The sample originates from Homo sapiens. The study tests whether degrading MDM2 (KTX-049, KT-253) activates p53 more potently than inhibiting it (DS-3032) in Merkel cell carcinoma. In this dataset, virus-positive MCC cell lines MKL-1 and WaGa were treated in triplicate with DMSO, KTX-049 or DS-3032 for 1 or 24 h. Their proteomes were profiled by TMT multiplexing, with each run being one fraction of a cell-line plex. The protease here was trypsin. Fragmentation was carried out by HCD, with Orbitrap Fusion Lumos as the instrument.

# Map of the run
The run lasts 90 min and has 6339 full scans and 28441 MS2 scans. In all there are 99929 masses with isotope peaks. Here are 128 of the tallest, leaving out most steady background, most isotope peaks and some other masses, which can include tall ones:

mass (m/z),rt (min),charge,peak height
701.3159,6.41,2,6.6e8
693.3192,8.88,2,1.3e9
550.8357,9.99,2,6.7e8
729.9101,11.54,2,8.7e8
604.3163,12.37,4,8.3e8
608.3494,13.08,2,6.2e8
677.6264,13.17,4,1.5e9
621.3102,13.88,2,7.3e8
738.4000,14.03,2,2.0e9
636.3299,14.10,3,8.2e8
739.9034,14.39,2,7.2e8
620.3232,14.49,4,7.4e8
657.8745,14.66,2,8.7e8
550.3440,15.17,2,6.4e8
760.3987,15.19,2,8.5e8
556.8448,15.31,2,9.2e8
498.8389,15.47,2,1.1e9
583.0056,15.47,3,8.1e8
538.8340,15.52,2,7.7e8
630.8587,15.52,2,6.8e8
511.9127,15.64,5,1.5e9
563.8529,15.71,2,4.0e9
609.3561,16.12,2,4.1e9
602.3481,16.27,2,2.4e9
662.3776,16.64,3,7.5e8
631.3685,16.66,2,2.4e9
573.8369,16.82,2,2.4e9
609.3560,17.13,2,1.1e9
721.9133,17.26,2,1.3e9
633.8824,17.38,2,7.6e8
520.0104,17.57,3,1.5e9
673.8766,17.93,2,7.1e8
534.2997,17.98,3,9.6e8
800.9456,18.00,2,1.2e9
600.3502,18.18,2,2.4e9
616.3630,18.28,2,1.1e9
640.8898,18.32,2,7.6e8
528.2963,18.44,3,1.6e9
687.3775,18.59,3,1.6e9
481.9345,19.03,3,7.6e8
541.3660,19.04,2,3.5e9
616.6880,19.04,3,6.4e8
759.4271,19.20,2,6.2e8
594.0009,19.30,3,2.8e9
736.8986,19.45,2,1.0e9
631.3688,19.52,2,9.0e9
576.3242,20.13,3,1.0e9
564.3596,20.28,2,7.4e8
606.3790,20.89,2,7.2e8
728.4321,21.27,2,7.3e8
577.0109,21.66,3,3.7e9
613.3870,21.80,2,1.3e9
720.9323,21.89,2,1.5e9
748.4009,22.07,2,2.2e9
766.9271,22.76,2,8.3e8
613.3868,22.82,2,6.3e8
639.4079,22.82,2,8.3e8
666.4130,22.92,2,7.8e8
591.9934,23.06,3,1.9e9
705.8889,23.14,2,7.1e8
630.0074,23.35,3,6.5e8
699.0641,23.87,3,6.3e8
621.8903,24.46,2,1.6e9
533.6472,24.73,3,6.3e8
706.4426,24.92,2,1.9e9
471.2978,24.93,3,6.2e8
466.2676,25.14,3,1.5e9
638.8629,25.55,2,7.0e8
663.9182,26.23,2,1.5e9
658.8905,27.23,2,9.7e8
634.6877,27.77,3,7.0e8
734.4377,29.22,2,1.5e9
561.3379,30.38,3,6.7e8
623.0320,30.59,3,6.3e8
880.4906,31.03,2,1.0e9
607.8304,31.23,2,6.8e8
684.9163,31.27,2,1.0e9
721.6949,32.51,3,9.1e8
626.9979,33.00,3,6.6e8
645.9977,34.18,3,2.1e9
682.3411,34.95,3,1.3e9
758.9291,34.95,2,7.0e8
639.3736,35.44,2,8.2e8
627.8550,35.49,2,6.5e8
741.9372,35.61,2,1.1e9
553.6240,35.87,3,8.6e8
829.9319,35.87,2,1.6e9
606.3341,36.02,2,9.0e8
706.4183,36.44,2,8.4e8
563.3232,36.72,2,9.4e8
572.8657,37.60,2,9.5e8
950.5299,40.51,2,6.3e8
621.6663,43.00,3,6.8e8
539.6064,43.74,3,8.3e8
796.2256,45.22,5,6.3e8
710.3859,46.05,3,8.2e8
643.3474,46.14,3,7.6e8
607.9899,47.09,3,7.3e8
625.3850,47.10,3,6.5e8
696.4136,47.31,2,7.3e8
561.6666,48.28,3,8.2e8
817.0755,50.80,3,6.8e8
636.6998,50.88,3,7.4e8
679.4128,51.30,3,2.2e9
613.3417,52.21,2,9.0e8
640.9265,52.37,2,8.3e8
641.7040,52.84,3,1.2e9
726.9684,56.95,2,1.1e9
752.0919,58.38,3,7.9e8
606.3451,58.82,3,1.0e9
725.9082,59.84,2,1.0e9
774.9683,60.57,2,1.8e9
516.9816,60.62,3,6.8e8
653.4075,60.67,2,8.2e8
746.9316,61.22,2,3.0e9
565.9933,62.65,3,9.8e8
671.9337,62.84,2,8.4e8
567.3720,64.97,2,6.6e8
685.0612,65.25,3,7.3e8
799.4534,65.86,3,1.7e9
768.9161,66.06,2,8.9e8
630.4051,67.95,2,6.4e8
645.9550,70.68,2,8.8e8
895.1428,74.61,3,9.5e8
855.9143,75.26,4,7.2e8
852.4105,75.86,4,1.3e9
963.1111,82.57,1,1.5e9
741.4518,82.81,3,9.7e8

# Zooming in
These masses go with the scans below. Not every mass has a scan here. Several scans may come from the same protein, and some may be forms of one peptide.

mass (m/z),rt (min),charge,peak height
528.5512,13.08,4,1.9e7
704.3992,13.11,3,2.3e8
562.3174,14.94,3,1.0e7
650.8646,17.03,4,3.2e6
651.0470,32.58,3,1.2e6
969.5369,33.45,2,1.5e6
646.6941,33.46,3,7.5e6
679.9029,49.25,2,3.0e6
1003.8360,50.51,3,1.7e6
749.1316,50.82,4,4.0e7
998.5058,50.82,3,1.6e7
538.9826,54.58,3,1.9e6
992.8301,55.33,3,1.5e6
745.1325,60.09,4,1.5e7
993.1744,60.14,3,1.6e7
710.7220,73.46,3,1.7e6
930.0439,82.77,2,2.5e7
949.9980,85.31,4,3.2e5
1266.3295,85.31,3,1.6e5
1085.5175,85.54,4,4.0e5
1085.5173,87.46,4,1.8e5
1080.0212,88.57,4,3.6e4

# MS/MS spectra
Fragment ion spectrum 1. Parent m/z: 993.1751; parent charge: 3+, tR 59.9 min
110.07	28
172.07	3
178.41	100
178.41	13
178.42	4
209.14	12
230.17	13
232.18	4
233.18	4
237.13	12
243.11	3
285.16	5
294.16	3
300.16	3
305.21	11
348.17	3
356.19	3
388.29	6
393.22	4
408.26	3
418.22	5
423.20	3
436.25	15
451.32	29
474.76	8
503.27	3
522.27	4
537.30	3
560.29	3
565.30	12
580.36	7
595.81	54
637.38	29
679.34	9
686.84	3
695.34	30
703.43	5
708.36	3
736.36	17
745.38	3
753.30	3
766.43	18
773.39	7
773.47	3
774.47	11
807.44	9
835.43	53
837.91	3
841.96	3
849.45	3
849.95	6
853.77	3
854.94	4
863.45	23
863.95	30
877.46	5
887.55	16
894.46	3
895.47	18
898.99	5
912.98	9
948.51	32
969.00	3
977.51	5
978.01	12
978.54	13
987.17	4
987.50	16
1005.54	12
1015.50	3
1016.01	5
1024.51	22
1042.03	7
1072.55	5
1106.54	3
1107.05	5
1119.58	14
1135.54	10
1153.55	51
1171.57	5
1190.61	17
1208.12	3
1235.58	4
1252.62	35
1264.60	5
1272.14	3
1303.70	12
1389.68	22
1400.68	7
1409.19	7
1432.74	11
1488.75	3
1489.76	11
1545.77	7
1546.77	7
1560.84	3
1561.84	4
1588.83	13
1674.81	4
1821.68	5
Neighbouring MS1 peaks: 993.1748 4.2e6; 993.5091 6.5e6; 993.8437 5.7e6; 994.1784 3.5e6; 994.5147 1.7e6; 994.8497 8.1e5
Best hit: (tmtpro)-MENGVLGNALEGVHVEEEEGEK(tmtpro)
Confidence in the match: very strong, 99%
Source protein: Nuclear autoantigenic sperm protein (NASP, P49321)
Assignments: H immonium 110.07, internal NG 172.07, internal VH-CO 209.14, internal VH 237.13, internal GNA 243.11, internal LGN 285.16, internal GVH 294.16, internal LEG 300.16, intact tag 305.21, internal LGNA 356.19, internal GVHV 393.22, a1 408.26, internal EGVH 423.20, b1 436.25, y1 451.32, a2 537.30, b2 565.30, y2 580.36, y3 637.38, b3 679.34, y9^2+ 695.34, a4 708.36, b4 736.36, y4 766.43, y11^2+ 773.39, a5 807.44, b5 835.43, y12^2+ 837.91, b14-NH3^2+ 854.94, b14^2+ 863.45, b14^2+ isotope 863.95, y5-H2O 877.46, y13^2+ 894.46, y5 895.47, b15^2+ 912.98, b6 948.51, b16-NH3^2+ 969.00, b16^2+ 977.51, b16^2+ isotope 978.01, parent-H2O^3+ 987.17, parent-NH3^3+ 987.50, b7 1005.54, y16^2+ 1015.50, y16^2+ isotope 1016.01, y6 1024.51, b17^2+ 1042.03, b18^2+ 1106.54, b18^2+ isotope 1107.05, b8 1119.58, y7-H2O 1135.54, y7 1153.55, b9 1190.61, y8 1252.62, b10 1303.70, y9 1389.68, b11 1432.74, y10 1488.75, b12 1489.76, y11 1545.77, y11 isotope 1546.77, a13 1560.84, a13 isotope 1561.84, b13 1588.83, y12 1674.81

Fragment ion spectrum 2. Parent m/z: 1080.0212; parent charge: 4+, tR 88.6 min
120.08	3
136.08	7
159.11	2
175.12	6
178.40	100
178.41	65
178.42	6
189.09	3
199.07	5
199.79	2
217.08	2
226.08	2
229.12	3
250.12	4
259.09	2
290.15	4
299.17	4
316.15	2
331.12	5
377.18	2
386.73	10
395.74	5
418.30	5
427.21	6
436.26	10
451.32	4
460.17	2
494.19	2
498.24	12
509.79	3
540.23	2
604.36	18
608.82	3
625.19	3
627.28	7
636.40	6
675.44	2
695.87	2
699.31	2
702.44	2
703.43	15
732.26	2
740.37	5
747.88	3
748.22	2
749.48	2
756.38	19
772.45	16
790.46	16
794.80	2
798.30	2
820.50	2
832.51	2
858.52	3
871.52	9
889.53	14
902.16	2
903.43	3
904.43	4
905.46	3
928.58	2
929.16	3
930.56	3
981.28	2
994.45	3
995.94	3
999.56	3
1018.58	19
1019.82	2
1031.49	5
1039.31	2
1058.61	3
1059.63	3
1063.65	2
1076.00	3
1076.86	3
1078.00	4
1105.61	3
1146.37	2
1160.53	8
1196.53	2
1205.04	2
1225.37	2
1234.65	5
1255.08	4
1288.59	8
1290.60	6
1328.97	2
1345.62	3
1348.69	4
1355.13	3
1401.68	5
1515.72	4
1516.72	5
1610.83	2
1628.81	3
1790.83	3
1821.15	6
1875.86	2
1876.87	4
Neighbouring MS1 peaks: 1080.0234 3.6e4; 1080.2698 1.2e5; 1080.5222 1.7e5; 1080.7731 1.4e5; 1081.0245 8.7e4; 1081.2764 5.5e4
Best hit: (tmtpro)-LGEVSVESENYVQAVEEFQSC(cam)LNLQEQYLEAHDR
Confidence in the match: very strong, 99%
Source protein: Nuclear autoantigenic sperm protein (NASP, P49321)
Assignments: F immonium 120.08, Y immonium 136.08, y1 175.12, y2 290.15, internal VQA 299.17, internal EVS 316.15, internal SEN 331.12, internal NYV 377.18, b1 418.30, y3 427.21, internal ESEN 460.17, internal SENY 494.19, y4 498.24, b3 604.36, y5 627.28, a4 675.44, b4 703.43, y6 740.37, b5-H2O 772.45, b5 790.46, b6-H2O 871.52, b6 889.53, y7 903.43, y7 isotope 904.43, b7 1018.58, y8 1031.49, y17^2+ 1076.00, b8 1105.61, y9 1160.53, y19-NH3^2+ 1196.53, y19^2+ 1205.04, b9 1234.65, y10 1288.59, y22-NH3^2+ 1345.62, b10 1348.69, y11 1401.68, y12 1515.72, y12 isotope 1516.72, b12 1610.83, y13 1628.81, y15 1875.86, y15 isotope 1876.87

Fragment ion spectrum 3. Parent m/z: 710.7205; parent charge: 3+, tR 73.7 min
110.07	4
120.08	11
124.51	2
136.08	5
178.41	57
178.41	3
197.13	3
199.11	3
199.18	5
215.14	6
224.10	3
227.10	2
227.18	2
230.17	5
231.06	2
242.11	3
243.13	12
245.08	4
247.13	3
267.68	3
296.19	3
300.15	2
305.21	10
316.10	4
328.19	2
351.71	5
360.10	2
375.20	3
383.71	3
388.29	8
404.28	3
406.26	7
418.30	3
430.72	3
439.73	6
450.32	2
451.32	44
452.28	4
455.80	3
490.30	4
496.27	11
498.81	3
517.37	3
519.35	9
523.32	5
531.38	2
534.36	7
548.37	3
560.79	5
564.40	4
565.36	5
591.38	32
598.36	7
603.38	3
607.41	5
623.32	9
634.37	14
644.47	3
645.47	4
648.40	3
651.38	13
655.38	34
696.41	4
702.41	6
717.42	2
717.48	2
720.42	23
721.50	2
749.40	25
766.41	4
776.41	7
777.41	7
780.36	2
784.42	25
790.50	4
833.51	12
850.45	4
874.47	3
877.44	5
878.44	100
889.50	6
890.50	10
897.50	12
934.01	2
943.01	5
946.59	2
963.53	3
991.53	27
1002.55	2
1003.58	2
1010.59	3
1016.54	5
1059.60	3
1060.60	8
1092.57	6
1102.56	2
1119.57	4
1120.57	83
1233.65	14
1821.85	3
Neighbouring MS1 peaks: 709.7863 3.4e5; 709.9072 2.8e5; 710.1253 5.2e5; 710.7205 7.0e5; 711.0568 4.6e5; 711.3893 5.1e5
Best hit: (tmtpro)-TLN(deam)DELEIIEGM(ox)K(tmtpro)
Confidence in the match: very strong, 99%
Source protein: 60 kDa heat shock protein, mitochondrial (HSPD1, P10809)
Assignments: internal II-CO 199.18, internal EL-CO 215.14, internal II 227.18, internal N(deam)D 231.06, internal EL 243.13, internal DE 245.08, y3-CH4SO^2+ 296.19, internal IEG 300.15, intact tag 305.21, y3^2+ 328.19, internal N(deam)DE 360.10, y4-H2O^2+ 383.71, b1 406.26, y1 451.32, b2 519.35, y2-CH4SO 534.36, y3-CH4SO 591.38, y2 598.36, b3 634.37, y3 655.38, y4-CH4SO 720.42, b4 749.40, y4-H2O 766.41, y4 784.42, y5-CH4SO 833.51, a5 850.45, b5 878.44, y5 897.50, y6-CH4SO 946.59, a6 963.53, b6 991.53, y6 1010.59, a7 1092.57, b7-H2O 1102.56, b7 1120.57, b8 1233.65

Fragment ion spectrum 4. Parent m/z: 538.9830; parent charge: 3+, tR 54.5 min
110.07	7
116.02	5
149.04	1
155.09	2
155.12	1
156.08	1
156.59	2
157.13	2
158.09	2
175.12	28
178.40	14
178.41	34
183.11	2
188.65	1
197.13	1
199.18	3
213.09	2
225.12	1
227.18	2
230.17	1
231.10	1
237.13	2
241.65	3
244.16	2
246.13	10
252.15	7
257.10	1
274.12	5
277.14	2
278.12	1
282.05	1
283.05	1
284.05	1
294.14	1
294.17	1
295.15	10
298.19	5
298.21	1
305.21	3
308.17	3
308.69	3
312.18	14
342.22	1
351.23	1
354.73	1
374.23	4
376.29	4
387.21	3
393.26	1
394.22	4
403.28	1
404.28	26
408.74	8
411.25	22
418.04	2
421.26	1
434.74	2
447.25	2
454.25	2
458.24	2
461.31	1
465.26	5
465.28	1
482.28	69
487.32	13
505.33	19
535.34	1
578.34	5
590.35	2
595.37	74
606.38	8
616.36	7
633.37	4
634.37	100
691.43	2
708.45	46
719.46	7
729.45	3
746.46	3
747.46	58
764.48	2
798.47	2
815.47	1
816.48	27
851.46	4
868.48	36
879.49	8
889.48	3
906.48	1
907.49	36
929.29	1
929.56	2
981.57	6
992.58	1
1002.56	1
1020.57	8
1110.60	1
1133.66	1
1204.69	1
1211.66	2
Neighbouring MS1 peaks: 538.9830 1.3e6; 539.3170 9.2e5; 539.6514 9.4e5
Best hit: (tmtpro)-VTELC(cam)LLAVHR
Confidence in the match: very strong, 99%
Source protein: Three-prime repair exonuclease 1 (TREX1, Q9NSU2)
Assignments: H immonium 110.07, y2^2+ 156.59, y1-NH3 158.09, y1 175.12, internal LL-CO 199.18, internal TE-H2O 213.09, internal LL 227.18, internal TE 231.10, internal VH 237.13, y4^2+ 241.65, internal LC(cam)-CO 246.13, internal LC(cam) 274.12, y2-H2O 294.17, y2-NH3 295.15, y5^2+ 298.19, internal LLA 298.21, intact tag 305.21, internal AVH 308.17, y2 312.18, y6^2+ 354.73, a1 376.29, internal LC(cam)L 387.21, y3-NH3 394.22, b1 404.28, y3 411.25, internal LAVH 421.26, y7^2+ 434.74, internal C(cam)LLA 458.24, y4-NH3 465.26, y4 482.28, b2-H2O 487.32, b2 505.33, y5-NH3 578.34, y5 595.37, a3 606.38, b3-H2O 616.36, b3 634.37, y6-NH3 691.43, y6 708.45, a4 719.46, b4-H2O 729.45, b4 747.46, y7-NH3 851.46, y7 868.48, a5 879.49, b5-H2O 889.48, b5 907.49, y8 981.57, a6 992.58, b6-H2O 1002.56, b6 1020.57, y9 1110.60, b7 1133.66, b8 1204.69, y10 1211.66

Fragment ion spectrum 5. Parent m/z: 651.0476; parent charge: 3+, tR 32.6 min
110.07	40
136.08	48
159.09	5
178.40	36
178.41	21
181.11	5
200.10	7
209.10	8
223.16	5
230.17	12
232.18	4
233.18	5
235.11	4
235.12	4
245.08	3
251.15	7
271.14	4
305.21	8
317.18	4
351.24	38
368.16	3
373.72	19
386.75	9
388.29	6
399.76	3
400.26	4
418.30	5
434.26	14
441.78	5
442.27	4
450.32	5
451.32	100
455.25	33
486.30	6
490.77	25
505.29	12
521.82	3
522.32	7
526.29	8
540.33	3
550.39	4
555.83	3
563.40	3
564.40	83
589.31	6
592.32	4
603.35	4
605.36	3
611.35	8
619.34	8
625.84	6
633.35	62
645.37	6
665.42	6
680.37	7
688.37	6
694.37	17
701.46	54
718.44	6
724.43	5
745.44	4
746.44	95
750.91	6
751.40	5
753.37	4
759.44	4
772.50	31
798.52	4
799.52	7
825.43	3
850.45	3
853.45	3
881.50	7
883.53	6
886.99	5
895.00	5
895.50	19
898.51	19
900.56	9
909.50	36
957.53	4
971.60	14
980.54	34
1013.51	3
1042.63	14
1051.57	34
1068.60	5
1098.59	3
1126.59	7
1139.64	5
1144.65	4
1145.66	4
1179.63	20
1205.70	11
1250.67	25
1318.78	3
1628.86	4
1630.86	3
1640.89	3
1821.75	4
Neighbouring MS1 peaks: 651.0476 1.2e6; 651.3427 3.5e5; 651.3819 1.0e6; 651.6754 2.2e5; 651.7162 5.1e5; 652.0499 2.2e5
Best hit: (tmtpro)-EAQLYAAQAHLK(tmtpro)
Confidence in the match: very strong, 99%
Source protein: Nuclear autoantigenic sperm protein (NASP, P49321)
Assignments: H immonium 110.07, Y immonium 136.08, internal AH-CO 181.11, internal AQ 200.10, internal AH 209.10, internal HL-CO 223.16, internal YA 235.11, internal HL 251.15, internal AAQ 271.14, intact tag 305.21, y3^2+ 351.24, y4^2+ 386.75, b1 434.26, y5-NH3^2+ 442.27, y1 451.32, y6^2+ 486.30, b2 505.29, y7^2+ 521.82, y2 564.40, y8^2+ 603.35, a3 605.36, b3 633.35, parent-NH3^3+ 645.37, b10^2+ 694.37, y3 701.46, a4 718.44, b4 746.44, b11^2+ 750.91, y11^2+ 759.44, y4 772.50, a5 881.50, y5-NH3 883.53, y5 900.56, b5 909.50, y6 971.60, b6 980.54, y7 1042.63, b7 1051.57, b8 1179.63, y8 1205.70, b9 1250.67, y9 1318.78

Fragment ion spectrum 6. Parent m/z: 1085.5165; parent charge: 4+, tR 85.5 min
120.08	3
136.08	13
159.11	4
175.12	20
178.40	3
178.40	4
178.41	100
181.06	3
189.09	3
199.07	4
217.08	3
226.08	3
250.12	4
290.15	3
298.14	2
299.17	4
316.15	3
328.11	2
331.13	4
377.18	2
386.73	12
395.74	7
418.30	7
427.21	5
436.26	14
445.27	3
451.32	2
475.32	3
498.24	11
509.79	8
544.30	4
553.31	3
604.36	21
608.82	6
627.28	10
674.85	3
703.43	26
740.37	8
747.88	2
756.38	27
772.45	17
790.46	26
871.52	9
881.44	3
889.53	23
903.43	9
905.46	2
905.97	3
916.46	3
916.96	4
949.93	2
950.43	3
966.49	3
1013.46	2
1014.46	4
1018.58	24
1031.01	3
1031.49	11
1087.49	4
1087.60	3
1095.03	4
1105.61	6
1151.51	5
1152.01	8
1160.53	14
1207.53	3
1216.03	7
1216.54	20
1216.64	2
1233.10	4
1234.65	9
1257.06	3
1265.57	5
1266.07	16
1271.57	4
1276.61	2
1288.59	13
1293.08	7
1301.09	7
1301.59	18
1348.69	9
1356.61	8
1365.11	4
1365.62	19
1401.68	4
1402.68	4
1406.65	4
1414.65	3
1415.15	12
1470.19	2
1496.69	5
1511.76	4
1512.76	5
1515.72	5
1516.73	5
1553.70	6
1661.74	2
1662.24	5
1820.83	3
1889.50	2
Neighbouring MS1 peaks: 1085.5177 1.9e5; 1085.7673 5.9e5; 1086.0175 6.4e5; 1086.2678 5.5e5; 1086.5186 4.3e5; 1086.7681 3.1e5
Best hit: unidentified

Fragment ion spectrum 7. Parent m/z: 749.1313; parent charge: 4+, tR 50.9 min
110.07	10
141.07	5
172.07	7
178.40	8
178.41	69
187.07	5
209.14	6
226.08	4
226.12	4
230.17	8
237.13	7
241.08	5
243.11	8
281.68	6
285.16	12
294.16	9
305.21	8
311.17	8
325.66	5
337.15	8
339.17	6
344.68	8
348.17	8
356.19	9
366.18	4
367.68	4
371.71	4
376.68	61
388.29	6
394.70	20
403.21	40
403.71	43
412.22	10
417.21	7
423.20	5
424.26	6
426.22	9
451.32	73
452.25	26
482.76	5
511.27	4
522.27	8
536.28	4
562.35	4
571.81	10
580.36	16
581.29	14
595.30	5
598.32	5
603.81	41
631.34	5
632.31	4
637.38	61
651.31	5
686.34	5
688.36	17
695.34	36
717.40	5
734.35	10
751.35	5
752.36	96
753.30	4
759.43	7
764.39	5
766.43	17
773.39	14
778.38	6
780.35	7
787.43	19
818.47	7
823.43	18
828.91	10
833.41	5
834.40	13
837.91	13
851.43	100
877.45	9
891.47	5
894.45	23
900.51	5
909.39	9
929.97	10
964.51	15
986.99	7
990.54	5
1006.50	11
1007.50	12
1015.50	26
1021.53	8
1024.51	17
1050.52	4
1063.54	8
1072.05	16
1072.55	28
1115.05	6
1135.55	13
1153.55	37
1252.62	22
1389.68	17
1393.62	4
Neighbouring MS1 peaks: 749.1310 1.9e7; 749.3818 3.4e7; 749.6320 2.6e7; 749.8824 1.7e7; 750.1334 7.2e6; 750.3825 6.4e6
Compared with scan 1, this peptide measures about 15.99 Da heavier. The peaks in common include scan 1's y6, y7, y8, y9, y11^2+, y12^2+, y13^2+ and y16^2+. Moved by the same mass: scan 1's b1 to 452.25, b2 to 581.29, b3 to 695.34, b4 to 752.36, b5 to 851.43.
Best hit: (tmtpro)-M(ox)ENGVLGNALEGVHVEEEEGEK(tmtpro)
Confidence in the match: very strong, 99%
Source protein: Nuclear autoantigenic sperm protein (NASP, P49321)
Assignments: H immonium 110.07, internal NG 172.07, internal EG 187.07, internal VH-CO 209.14, internal VH 237.13, internal GNA 243.11, y2-H2O^2+ 281.68, internal LGN 285.16, internal GVH 294.16, intact tag 305.21, internal LGNA 356.19, internal HVE 366.18, internal EGVH 423.20, a1 424.26, y1 451.32, b1 452.25, y2-H2O 562.35, y2 580.36, b2 581.29, b3-CH4SO 631.34, y3 637.38, y9-H2O^2+ 686.34, b4-CH4SO 688.36, b3 695.34, b4-H2O 734.35, b4 752.36, y11-H2O^2+ 764.39, y4 766.43, y11^2+ 773.39, b5-CH4SO 787.43, a5 823.43, y12-H2O^2+ 828.91, b5-H2O 833.41, b5-NH3 834.40, y12^2+ 837.91, b5 851.43, y5-H2O 877.45, y13^2+ 894.45, b6-CH4SO 900.51, y14^2+ 929.97, b6 964.51, y15^2+ 986.99, y6-H2O 1006.50, y6-H2O isotope 1007.50, y16^2+ 1015.50, b7 1021.53, y6 1024.51, y17-NH3^2+ 1063.54, y17^2+ 1072.05, y17^2+ isotope 1072.55, y7-H2O 1135.55, y7 1153.55, y8 1252.62, y9 1389.68

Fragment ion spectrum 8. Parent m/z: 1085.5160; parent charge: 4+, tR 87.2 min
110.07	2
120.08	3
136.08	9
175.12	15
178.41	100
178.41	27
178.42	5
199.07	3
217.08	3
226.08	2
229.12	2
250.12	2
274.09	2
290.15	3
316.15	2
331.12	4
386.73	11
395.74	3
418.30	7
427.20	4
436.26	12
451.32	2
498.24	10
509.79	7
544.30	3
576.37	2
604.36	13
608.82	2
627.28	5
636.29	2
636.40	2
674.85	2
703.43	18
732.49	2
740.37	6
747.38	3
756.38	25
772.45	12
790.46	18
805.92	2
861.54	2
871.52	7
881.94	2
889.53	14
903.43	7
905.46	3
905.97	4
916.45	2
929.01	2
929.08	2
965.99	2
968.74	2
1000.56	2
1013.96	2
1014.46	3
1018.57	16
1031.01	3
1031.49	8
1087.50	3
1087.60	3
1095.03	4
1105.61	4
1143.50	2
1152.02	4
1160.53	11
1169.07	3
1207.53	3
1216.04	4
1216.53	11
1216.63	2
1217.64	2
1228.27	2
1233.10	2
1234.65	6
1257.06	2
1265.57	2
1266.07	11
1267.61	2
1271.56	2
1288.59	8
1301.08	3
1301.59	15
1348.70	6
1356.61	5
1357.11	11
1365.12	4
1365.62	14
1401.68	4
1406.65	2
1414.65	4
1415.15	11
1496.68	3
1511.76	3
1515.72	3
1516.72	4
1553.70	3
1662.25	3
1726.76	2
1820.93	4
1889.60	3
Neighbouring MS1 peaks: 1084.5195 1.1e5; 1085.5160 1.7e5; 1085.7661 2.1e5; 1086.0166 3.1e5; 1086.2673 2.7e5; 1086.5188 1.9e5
Against scan 2, this peptide measures about 21.98 Da heavier. The peaks in common include scan 2's y5, y6, y7, y8, y9, y10, y11 and y12. Moved by the same mass, divided by the ion's charge: scan 2's y19^2+ to 1216.04.
Best hit: (tmtpro)-LGEVSVESENYVQAVEEFQSC(cam)LNLQEQYLEAHDR + a sodium ion in place of a proton (+21.982 Da) (site open)
Confidence in the match: strong, 90%
Source protein: Nuclear autoantigenic sperm protein (NASP, P49321)
Assignments: H immonium 110.07, F immonium 120.08, Y immonium 136.08, y1 175.12, internal ES-H2O 199.07, internal ES 217.08, internal EV 229.12, y2 290.15, internal EVS 316.15, internal SEN 331.12, b1 418.30, y3 427.20, y4 498.24, a3 576.37, b3 604.36, y5 627.28, y10-NH3^2+ 636.29, b4 703.43, y6 740.37, b5-H2O 772.45, b5 790.46, a6 861.54, b6-H2O 871.52, b6 889.53, y7 903.43, b7-H2O 1000.56, y8-NH3 1014.46, b7 1018.57, y8 1031.49, b8-H2O 1087.60, b8 1105.61, y9-NH3 1143.50, y9 1160.53, y19-NH3^2+ 1207.53, y19^2+ 1216.04, y19^2+ isotope 1216.53, b9-H2O 1216.63, b9-H2O isotope 1217.64, b9 1234.65, y20-NH3^2+ 1257.06, y20^2+ 1265.57, y10-NH3 1271.56, y10 1288.59, y21^2+ 1301.08, b10 1348.70, y22-NH3^2+ 1356.61, y22-NH3^2+ isotope 1357.11, y22^2+ 1365.12, y11 1401.68, y23^2+ 1414.65, y23^2+ isotope 1415.15, b11 1511.76, y12 1515.72, y12 isotope 1516.72

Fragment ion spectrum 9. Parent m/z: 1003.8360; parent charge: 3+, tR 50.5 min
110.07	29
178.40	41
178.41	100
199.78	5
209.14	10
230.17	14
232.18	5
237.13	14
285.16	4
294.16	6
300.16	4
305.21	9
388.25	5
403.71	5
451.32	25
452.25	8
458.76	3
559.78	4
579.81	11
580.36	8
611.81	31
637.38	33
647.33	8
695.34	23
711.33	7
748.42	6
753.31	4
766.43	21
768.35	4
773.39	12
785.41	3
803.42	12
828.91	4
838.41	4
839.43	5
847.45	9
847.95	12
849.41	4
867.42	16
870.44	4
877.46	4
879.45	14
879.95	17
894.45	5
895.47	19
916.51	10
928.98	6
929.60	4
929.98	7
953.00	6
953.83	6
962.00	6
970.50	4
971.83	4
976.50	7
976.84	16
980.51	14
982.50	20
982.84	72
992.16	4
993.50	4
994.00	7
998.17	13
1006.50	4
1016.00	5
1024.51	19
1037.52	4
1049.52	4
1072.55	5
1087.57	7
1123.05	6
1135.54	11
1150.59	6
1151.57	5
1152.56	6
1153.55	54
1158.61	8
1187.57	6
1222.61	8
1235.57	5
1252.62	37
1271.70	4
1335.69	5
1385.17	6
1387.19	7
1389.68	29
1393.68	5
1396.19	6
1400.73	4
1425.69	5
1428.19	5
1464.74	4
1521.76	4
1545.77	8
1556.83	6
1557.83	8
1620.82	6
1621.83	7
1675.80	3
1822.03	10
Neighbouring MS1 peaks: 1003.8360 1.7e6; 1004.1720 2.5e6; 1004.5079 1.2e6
Relative to scan 1, this peptide measures about 31.98 Da heavier. Recurring here: that scan's y6, y7, y8, y9, y9^2+, y11, y11^2+ and y13^2+. Moved by the same mass: that scan's b3 to 711.33, b4 to 768.35, b5 to 867.42, b6 to 980.51, b7 to 1037.52.
Best hit: (tmtpro)-M(diox)ENGVLGNALEGVHVEEEEGEK(tmtpro)
Confidence in the match: strong, 90%
Source protein: Nuclear autoantigenic sperm protein (NASP, P49321)
Assignments: H immonium 110.07, internal VH-CO 209.14, internal VH 237.13, internal LGN 285.16, internal GVH 294.16, internal LEG 300.16, intact tag 305.21, y1 451.32, y2 580.36, y3 637.38, y9^2+ 695.34, b3 711.33, y4-H2O 748.42, y4 766.43, b4 768.35, y11^2+ 773.39, y12-H2O^2+ 828.91, a5 839.43, b5-H2O 849.41, b5 867.42, b14-H2O^2+ 870.44, y5-H2O 877.46, b14^2+ 879.45, b14^2+ isotope 879.95, y13^2+ 894.45, y5 895.47, b15^2+ 928.98, y14^2+ 929.98, b6 980.51, b16^2+ 993.50, b16^2+ isotope 994.00, parent-NH3^3+ 998.17, y6-H2O 1006.50, y6 1024.51, b7 1037.52, b17-NH3^2+ 1049.52, y7-H2O 1135.54, b8 1151.57, b8 isotope 1152.56, y7 1153.55, b9 1222.61, y8 1252.62, b10 1335.69, y9 1389.68, b11 1464.74, b12 1521.76, y11 1545.77, b13 1620.82, b13 isotope 1621.83

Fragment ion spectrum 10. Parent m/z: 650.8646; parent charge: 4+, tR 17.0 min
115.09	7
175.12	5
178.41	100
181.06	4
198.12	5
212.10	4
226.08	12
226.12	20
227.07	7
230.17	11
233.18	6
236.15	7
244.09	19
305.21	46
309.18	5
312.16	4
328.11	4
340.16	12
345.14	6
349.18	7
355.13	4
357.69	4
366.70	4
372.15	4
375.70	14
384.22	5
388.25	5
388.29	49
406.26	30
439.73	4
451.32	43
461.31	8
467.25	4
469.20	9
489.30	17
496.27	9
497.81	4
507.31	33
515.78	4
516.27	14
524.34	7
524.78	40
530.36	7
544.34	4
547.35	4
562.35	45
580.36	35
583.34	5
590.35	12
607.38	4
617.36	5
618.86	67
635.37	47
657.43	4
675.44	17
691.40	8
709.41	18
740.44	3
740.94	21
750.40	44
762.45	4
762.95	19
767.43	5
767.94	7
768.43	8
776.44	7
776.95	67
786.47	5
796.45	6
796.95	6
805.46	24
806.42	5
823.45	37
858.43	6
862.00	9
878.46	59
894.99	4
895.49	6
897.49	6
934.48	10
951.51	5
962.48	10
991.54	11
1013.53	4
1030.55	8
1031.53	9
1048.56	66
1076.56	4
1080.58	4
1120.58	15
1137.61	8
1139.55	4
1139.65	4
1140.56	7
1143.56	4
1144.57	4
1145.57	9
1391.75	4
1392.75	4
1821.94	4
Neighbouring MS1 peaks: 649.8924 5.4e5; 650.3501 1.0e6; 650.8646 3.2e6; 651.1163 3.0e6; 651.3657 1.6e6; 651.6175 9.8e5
Best hit: (tmtpro)-TTQDQLEK(tmtpro)PQNEEK(tmtpro)
Confidence in the match: very strong, 99%
Source protein: cAMP-dependent protein kinase inhibitor beta (PKIB, Q9C010)
Assignments: internal PQ-CO 198.12, internal PQ 226.12, internal QD 244.09, intact tag 305.21, internal PQN 340.16, internal TQD 345.14, internal QDQ 372.15, b1 406.26, y1 451.32, y5-H2O^2+ 467.25, internal PQNE 469.20, b2-H2O 489.30, b2 507.31, y6-H2O^2+ 515.78, y6-NH3^2+ 516.27, y6^2+ 524.78, internal K(tmtpro)P 530.36, y2-H2O 562.35, y2 580.36, a3 607.38, b3-H2O 617.36, b3 635.37, internal LEK(tmtpro)-H2O 657.43, internal LEK(tmtpro) 675.44, y3-H2O 691.40, y3 709.41, y7^2+ 740.94, b4 750.40, b8-H2O^2+ 767.94, b8-NH3^2+ 768.43, b8^2+ 776.95, y8-H2O^2+ 796.45, y8-NH3^2+ 796.95, y8^2+ 805.46, y4-NH3 806.42, y4 823.45, y9^2+ 862.00, b5 878.46, y5-NH3 934.48, y5 951.51, b6 991.54, y6-H2O 1030.55, y6-NH3 1031.53, y6 1048.56, b7 1120.58

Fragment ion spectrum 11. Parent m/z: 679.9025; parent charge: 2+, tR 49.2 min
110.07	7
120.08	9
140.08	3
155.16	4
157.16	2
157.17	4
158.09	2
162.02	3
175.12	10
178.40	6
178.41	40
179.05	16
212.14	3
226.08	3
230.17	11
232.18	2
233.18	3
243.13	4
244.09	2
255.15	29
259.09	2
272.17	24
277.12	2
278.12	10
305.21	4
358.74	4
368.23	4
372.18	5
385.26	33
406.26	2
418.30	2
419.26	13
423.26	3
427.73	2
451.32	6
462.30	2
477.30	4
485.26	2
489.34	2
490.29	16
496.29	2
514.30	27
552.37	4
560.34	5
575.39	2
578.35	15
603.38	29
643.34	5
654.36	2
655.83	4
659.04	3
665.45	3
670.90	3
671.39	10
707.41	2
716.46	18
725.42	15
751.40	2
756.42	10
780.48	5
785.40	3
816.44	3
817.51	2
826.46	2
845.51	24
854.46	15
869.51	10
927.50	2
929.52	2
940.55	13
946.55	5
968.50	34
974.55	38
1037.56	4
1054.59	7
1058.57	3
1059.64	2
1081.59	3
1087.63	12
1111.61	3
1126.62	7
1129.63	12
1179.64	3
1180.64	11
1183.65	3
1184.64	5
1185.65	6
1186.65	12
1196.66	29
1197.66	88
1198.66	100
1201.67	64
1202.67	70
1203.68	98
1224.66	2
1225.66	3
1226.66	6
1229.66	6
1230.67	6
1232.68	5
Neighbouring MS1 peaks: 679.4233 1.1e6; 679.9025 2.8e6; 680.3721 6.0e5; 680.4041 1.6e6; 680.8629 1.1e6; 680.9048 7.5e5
Best hit: (tmtpro)-NAILEELPR
Confidence in the match: very strong, 99%
Source protein: Protein DOP1B (DOP1B, Q9Y3R5)
Assignments: y1-NH3 158.09, y1 175.12, y2-NH3 255.15, y2 272.17, intact tag 305.21, y3-NH3 368.23, internal LEE 372.18, y3 385.26, b1 419.26, a2 462.30, internal ILEE 485.26, b2 490.29, y4-H2O 496.29, y4 514.30, a3 575.39, b3 603.38, y5 643.34, parent-H2O^2+ 670.90, parent-NH3^2+ 671.39, b4 716.46, y6 756.42, a5 817.51, b5 845.51, y7 869.51, y8 940.55, a6 946.55, b6 974.55, a7 1059.64, b7 1087.63

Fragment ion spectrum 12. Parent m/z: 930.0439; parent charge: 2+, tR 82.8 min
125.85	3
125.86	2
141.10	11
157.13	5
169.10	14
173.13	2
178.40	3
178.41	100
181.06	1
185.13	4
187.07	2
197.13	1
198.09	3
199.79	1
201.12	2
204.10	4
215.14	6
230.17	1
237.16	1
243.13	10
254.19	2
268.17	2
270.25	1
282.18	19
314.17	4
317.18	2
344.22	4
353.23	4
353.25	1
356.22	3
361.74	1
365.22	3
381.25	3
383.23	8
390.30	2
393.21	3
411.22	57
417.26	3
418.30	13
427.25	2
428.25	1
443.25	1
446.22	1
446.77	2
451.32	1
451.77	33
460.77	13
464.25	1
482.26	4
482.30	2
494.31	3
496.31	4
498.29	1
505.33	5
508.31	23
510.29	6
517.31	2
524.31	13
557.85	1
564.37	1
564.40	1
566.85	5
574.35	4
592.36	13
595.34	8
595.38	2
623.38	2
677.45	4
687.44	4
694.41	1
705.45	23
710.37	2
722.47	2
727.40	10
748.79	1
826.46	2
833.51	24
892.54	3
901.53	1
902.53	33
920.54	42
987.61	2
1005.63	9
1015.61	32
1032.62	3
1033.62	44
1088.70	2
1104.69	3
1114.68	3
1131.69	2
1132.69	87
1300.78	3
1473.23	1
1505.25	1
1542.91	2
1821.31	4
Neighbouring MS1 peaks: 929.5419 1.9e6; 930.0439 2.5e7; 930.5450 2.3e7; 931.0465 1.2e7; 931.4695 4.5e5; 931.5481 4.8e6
Best hit: (tmtpro)-ISSIQSIVPALEIAN
Confidence in the match: very strong, 99%
Source protein: 60 kDa heat shock protein, mitochondrial (HSPD1, P10809)
Assignments: internal PA-CO 141.10, internal AL-CO 157.13, internal PA 169.10, internal SI-CO 173.13, internal AL 185.13, y2-NH3 187.07, internal VP 197.13, internal SI 201.12, y2 204.10, internal LE-CO 215.14, internal LE 243.13, internal VPA 268.17, internal PAL 282.18, internal ALE 314.17, y3 317.18, internal LEI 356.22, internal IVPA 381.25, a1 390.30, internal PALE 411.22, b1 418.30, internal ALEI 427.25, internal QSIV 428.25, y4 446.22, b2 505.33, internal PALEI 524.31, a3 564.37, b3-H2O 574.35, b3 592.36, internal PALEIA 595.34, a4 677.45, b4-H2O 687.44, b4 705.45, y7-NH3 710.37, y7 727.40, y8 826.46, b5 833.51, a6 892.54, b6-H2O 902.53, b6 920.54, a7 1005.63, b7-H2O 1015.61, b7 1033.62, a8 1104.69, b8-H2O 1114.68, b8 1132.69, b10 1300.78, b12 1542.91

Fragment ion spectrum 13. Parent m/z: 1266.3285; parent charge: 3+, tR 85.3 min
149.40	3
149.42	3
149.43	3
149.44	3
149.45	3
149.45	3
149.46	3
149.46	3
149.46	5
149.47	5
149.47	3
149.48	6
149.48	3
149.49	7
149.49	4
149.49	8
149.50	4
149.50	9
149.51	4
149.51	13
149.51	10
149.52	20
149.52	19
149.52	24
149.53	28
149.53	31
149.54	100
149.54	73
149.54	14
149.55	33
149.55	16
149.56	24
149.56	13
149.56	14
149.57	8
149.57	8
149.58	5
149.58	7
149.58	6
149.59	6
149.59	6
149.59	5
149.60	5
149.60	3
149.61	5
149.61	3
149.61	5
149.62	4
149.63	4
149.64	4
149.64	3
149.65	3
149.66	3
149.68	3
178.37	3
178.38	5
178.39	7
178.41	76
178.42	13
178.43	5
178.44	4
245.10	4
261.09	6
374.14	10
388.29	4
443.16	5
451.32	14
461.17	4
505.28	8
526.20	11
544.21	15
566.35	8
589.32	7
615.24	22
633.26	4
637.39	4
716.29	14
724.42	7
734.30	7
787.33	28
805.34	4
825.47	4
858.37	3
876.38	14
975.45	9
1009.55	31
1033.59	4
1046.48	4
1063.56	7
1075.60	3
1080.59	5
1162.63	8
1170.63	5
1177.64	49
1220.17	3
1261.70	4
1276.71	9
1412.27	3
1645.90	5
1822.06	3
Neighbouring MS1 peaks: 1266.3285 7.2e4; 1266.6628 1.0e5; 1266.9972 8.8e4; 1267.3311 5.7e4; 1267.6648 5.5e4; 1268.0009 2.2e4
Best hit: (ac)-AMESTATAAVAAELVSADK(tmtpro)IEDVPAPSTSADK(tmtpro)
Confidence in the match: very strong, 99%
Source protein: Nuclear autoantigenic sperm protein (NASP, P49321)
Assignments: b2 245.10, b3 374.14, b4-H2O 443.16, y1 451.32, b4 461.17, y7^2+ 505.28, b5-H2O 544.21, y2 566.35, y9^2+ 589.32, b6-H2O 615.24, b6 633.26, y3 637.39, b7-H2O 716.29, y4 724.42, b7 734.30, b8-H2O 787.33, b8 805.34, y5 825.47, b9-H2O 858.37, b9 876.38, b10 975.45, y7 1009.55, y14^2+ 1033.59, b11 1046.48, y8-NH3 1063.56, y8 1080.59, y9 1177.64, y10 1276.71

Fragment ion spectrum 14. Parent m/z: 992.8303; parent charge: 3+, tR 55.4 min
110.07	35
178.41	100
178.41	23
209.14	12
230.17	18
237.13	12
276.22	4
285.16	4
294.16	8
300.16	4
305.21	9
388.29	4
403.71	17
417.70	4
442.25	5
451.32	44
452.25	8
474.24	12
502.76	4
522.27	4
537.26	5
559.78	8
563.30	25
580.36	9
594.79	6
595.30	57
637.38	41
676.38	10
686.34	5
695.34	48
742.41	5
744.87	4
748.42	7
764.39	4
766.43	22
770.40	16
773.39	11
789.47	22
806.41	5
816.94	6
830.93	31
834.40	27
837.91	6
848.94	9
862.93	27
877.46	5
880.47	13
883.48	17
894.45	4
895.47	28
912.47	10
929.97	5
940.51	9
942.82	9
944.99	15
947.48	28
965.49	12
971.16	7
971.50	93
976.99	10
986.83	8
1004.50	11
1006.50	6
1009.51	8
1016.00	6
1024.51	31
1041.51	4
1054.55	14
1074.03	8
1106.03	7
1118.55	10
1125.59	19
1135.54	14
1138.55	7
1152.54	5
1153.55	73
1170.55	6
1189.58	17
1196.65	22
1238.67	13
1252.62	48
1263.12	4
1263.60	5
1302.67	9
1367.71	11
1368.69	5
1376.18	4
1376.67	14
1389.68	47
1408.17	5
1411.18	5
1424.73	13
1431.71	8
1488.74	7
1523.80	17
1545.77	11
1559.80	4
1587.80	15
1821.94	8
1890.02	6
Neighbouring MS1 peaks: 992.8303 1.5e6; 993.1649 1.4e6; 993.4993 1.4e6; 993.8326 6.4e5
Compared with scan 7, this peptide measures about 17.03 Da lighter. Recurring here: that scan's y6, y7, y8, y9, y11^2+, y12^2+, y13^2+ and y14^2+. Moved by the same mass: that scan's b5 to 834.40, b6 to 947.48, b7 to 1004.50.
Best hit: (tmtpro)-M(ox)EN(-nh3)GVLGNALEGVHVEEEEGEK(tmtpro)
Confidence in the match: moderate, 70%
Other possibilities: something unlisted (very weak, 30%)
Source protein: Nuclear autoantigenic sperm protein (NASP, P49321), if the peptide is right
Assignments: H immonium 110.07, internal VH-CO 209.14, internal VH 237.13, internal LGN 285.16, internal GVH 294.16, internal LEG 300.16, intact tag 305.21, y1 451.32, b1 452.25, y2 580.36, y3 637.38, y9-H2O^2+ 686.34, y9^2+ 695.34, y4-H2O 748.42, y11-H2O^2+ 764.39, y4 766.43, b5-CH4SO 770.40, y11^2+ 773.39, a5 806.41, b5 834.40, y12^2+ 837.91, b14^2+ 862.93, y5-H2O 877.46, b6-CH4SO 883.48, y13^2+ 894.45, y5 895.47, b15^2+ 912.47, y14^2+ 929.97, b7-CH4SO 940.51, b6 947.48, parent-CH4SO^3+ 971.50, b16^2+ 976.99, parent-H2O^3+ 986.83, b7 1004.50, y6-H2O 1006.50, y6 1024.51, b17^2+ 1041.51, b8-CH4SO 1054.55, b18^2+ 1106.03, b8 1118.55, b9-CH4SO 1125.59, y7-H2O 1135.54, y7 1153.55, b19^2+ 1170.55, b9 1189.58, b10-CH4SO 1238.67, y8 1252.62, y21^2+ 1263.12, b21^2+ 1263.60, b10 1302.67, b11-CH4SO 1367.71, y9 1389.68, b12-CH4SO 1424.73, b11 1431.71, b12 1488.74, b13-CH4SO 1523.80, y11 1545.77, a13 1559.80, b13 1587.80

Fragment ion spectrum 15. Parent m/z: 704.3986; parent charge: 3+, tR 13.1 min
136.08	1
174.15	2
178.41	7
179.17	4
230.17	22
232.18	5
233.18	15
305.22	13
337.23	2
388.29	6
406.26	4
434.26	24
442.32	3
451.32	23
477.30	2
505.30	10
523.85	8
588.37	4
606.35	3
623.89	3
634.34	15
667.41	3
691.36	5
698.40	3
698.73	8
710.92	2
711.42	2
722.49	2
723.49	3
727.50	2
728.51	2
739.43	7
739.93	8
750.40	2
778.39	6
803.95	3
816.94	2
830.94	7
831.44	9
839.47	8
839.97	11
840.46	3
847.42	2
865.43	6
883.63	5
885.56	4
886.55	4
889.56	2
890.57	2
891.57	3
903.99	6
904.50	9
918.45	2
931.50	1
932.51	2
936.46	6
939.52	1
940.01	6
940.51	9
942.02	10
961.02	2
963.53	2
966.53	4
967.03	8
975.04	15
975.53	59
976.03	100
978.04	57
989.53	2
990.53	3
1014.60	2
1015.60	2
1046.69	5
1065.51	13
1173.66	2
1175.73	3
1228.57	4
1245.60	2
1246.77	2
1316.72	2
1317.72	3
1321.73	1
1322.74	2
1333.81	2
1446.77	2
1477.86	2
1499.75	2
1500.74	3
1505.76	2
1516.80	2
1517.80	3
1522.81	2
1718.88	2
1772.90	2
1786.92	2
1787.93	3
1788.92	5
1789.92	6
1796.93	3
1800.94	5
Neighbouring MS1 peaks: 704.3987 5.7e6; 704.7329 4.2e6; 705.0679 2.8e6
Best hit: (tmtpro)-EAEGSSAEYK(tmtpro)K(tmtpro)
Confidence in the match: very strong, 99%
Source protein: Nuclear autoantigenic sperm protein (NASP, P49321)
Assignments: Y immonium 136.08, intact tag 305.22, a1 406.26, b1 434.26, y2^2+ 442.32, y1 451.32, a2 477.30, b2 505.30, y3^2+ 523.85, y4^2+ 588.37, a3 606.35, y5^2+ 623.89, b3 634.34, y6^2+ 667.41, b4 691.36, parent-H2O^3+ 698.40, parent-NH3^3+ 698.73, y7^2+ 710.92, y7^2+ isotope 711.42, y8^2+ 739.43, y8^2+ isotope 739.93, a5 750.40, b5 778.39, y9^2+ 803.95, b10^2+ 830.94, b10^2+ isotope 831.44, y10^2+ 839.47, y10^2+ isotope 839.97, b6-H2O 847.42, b6 865.43, y2 883.63, b7-H2O 918.45, b7 936.46, y3 1046.69, b8 1065.51, y4 1175.73, b9 1228.57, y5 1246.77, y6 1333.81, y8 1477.86

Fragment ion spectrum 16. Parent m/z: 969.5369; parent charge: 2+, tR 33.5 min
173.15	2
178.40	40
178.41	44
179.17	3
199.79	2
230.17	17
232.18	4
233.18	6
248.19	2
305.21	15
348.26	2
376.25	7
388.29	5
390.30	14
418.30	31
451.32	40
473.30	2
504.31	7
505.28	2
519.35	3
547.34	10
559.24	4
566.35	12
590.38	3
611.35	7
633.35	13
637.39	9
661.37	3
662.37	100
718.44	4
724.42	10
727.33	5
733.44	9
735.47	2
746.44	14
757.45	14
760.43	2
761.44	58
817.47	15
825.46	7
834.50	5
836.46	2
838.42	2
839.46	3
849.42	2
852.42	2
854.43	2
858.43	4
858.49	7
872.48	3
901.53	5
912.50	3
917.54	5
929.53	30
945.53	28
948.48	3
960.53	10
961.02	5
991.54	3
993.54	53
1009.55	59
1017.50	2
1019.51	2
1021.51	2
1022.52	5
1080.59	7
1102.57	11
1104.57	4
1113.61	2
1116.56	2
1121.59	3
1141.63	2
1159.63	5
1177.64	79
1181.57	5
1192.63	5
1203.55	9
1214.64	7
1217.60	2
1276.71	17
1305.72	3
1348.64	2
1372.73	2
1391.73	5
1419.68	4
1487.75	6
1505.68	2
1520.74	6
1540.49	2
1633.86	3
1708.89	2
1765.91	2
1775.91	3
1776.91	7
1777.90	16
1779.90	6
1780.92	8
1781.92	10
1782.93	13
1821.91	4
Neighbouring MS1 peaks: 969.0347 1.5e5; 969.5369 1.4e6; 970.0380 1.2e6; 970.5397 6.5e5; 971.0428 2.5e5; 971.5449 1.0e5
Against scan 13, this peptide measures about 1858.90 Da lighter. Shared peaks include scan 13's y2, y3, y5, y7, y7^2+, y8, y9 and y10.
Best hit: (tmtpro)-IEDVPAPSTSADK(tmtpro)
Confidence in the match: very strong, 99%
Source protein: Nuclear autoantigenic sperm protein (NASP, P49321)
Assignments: intact tag 305.21, a1 390.30, b1 418.30, y1 451.32, y7^2+ 505.28, a2 519.35, b2 547.34, internal PSTSAD 559.24, y2 566.35, y3 637.39, b3 662.37, a4 733.44, b4 761.44, y5 825.46, b5 858.49, a6 901.53, y6 912.50, b6 929.53, parent-H2O^2+ 960.53, parent-NH3^2+ 961.02, y7-H2O 991.54, y7 1009.55, y8 1080.59, b8 1113.61, y9-H2O 1159.63, y9 1177.64, y10 1276.71, b11 1372.73, y11 1391.73, b12 1487.75

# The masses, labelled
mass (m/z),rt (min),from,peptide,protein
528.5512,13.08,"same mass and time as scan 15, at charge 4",(tmtpro)-EAEGSSAEYK(tmtpro)K(tmtpro),NASP
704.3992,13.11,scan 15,(tmtpro)-EAEGSSAEYK(tmtpro)K(tmtpro),NASP
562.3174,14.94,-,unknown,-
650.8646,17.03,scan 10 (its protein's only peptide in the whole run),(tmtpro)-TTQDQLEK(tmtpro)PQNEEK(tmtpro),PKIB (rests on one peptide)
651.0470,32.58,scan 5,(tmtpro)-EAQLYAAQAHLK(tmtpro),NASP
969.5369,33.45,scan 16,(tmtpro)-IEDVPAPSTSADK(tmtpro),NASP
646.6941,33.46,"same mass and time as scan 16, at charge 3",(tmtpro)-IEDVPAPSTSADK(tmtpro),NASP
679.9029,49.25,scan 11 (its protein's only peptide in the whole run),(tmtpro)-NAILEELPR,DOP1B (rests on one peptide)
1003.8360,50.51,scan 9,(tmtpro)-M(diox)ENGVLGNALEGVHVEEEEGEK(tmtpro),NASP
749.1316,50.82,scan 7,(tmtpro)-M(ox)ENGVLGNALEGVHVEEEEGEK(tmtpro),NASP
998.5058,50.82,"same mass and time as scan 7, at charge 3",(tmtpro)-M(ox)ENGVLGNALEGVHVEEEEGEK(tmtpro),NASP
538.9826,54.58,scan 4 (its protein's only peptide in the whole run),(tmtpro)-VTELC(cam)LLAVHR,TREX1 (rests on one peptide)
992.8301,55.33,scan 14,(tmtpro)-M(ox)EN(-nh3)GVLGNALEGVHVEEEEGEK(tmtpro) (uncertain),"NASP, if the peptide is right"
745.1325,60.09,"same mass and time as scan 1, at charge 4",(tmtpro)-MENGVLGNALEGVHVEEEEGEK(tmtpro),NASP
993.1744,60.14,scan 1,(tmtpro)-MENGVLGNALEGVHVEEEEGEK(tmtpro),NASP
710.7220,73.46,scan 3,(tmtpro)-TLN(deam)DELEIIEGM(ox)K(tmtpro),HSPD1
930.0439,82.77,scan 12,(tmtpro)-ISSIQSIVPALEIAN,HSPD1
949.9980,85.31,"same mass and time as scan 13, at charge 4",(ac)-AMESTATAAVAAELVSADK(tmtpro)IEDVPAPSTSADK(tmtpro),NASP
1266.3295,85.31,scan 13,(ac)-AMESTATAAVAAELVSADK(tmtpro)IEDVPAPSTSADK(tmtpro),NASP
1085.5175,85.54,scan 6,unknown,-
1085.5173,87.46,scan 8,"(tmtpro)-LGEVSVESENYVQAVEEFQSC(cam)LNLQEQYLEAHDR and a sodium ion in place of a proton (+21.982 Da), position not fixed by the fragments",NASP
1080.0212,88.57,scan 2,(tmtpro)-LGEVSVESENYVQAVEEFQSC(cam)LNLQEQYLEAHDR,NASP

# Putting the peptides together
- Scans 1, 2, 5, 7, 8, 9, 13, 15 and 16: 6 peptides of Nuclear autoantigenic sperm protein (NASP, P49321). These scans cover residues 2-33, 101-122, 536-581 and 627-637 of its 788 residues. Scan 14 may belong here too.
- Scans 3 and 12: 2 peptides of 60 kDa heat shock protein, mitochondrial (HSPD1, P10809). These scans cover residues 206-218 and 251-265 of its 573 residues.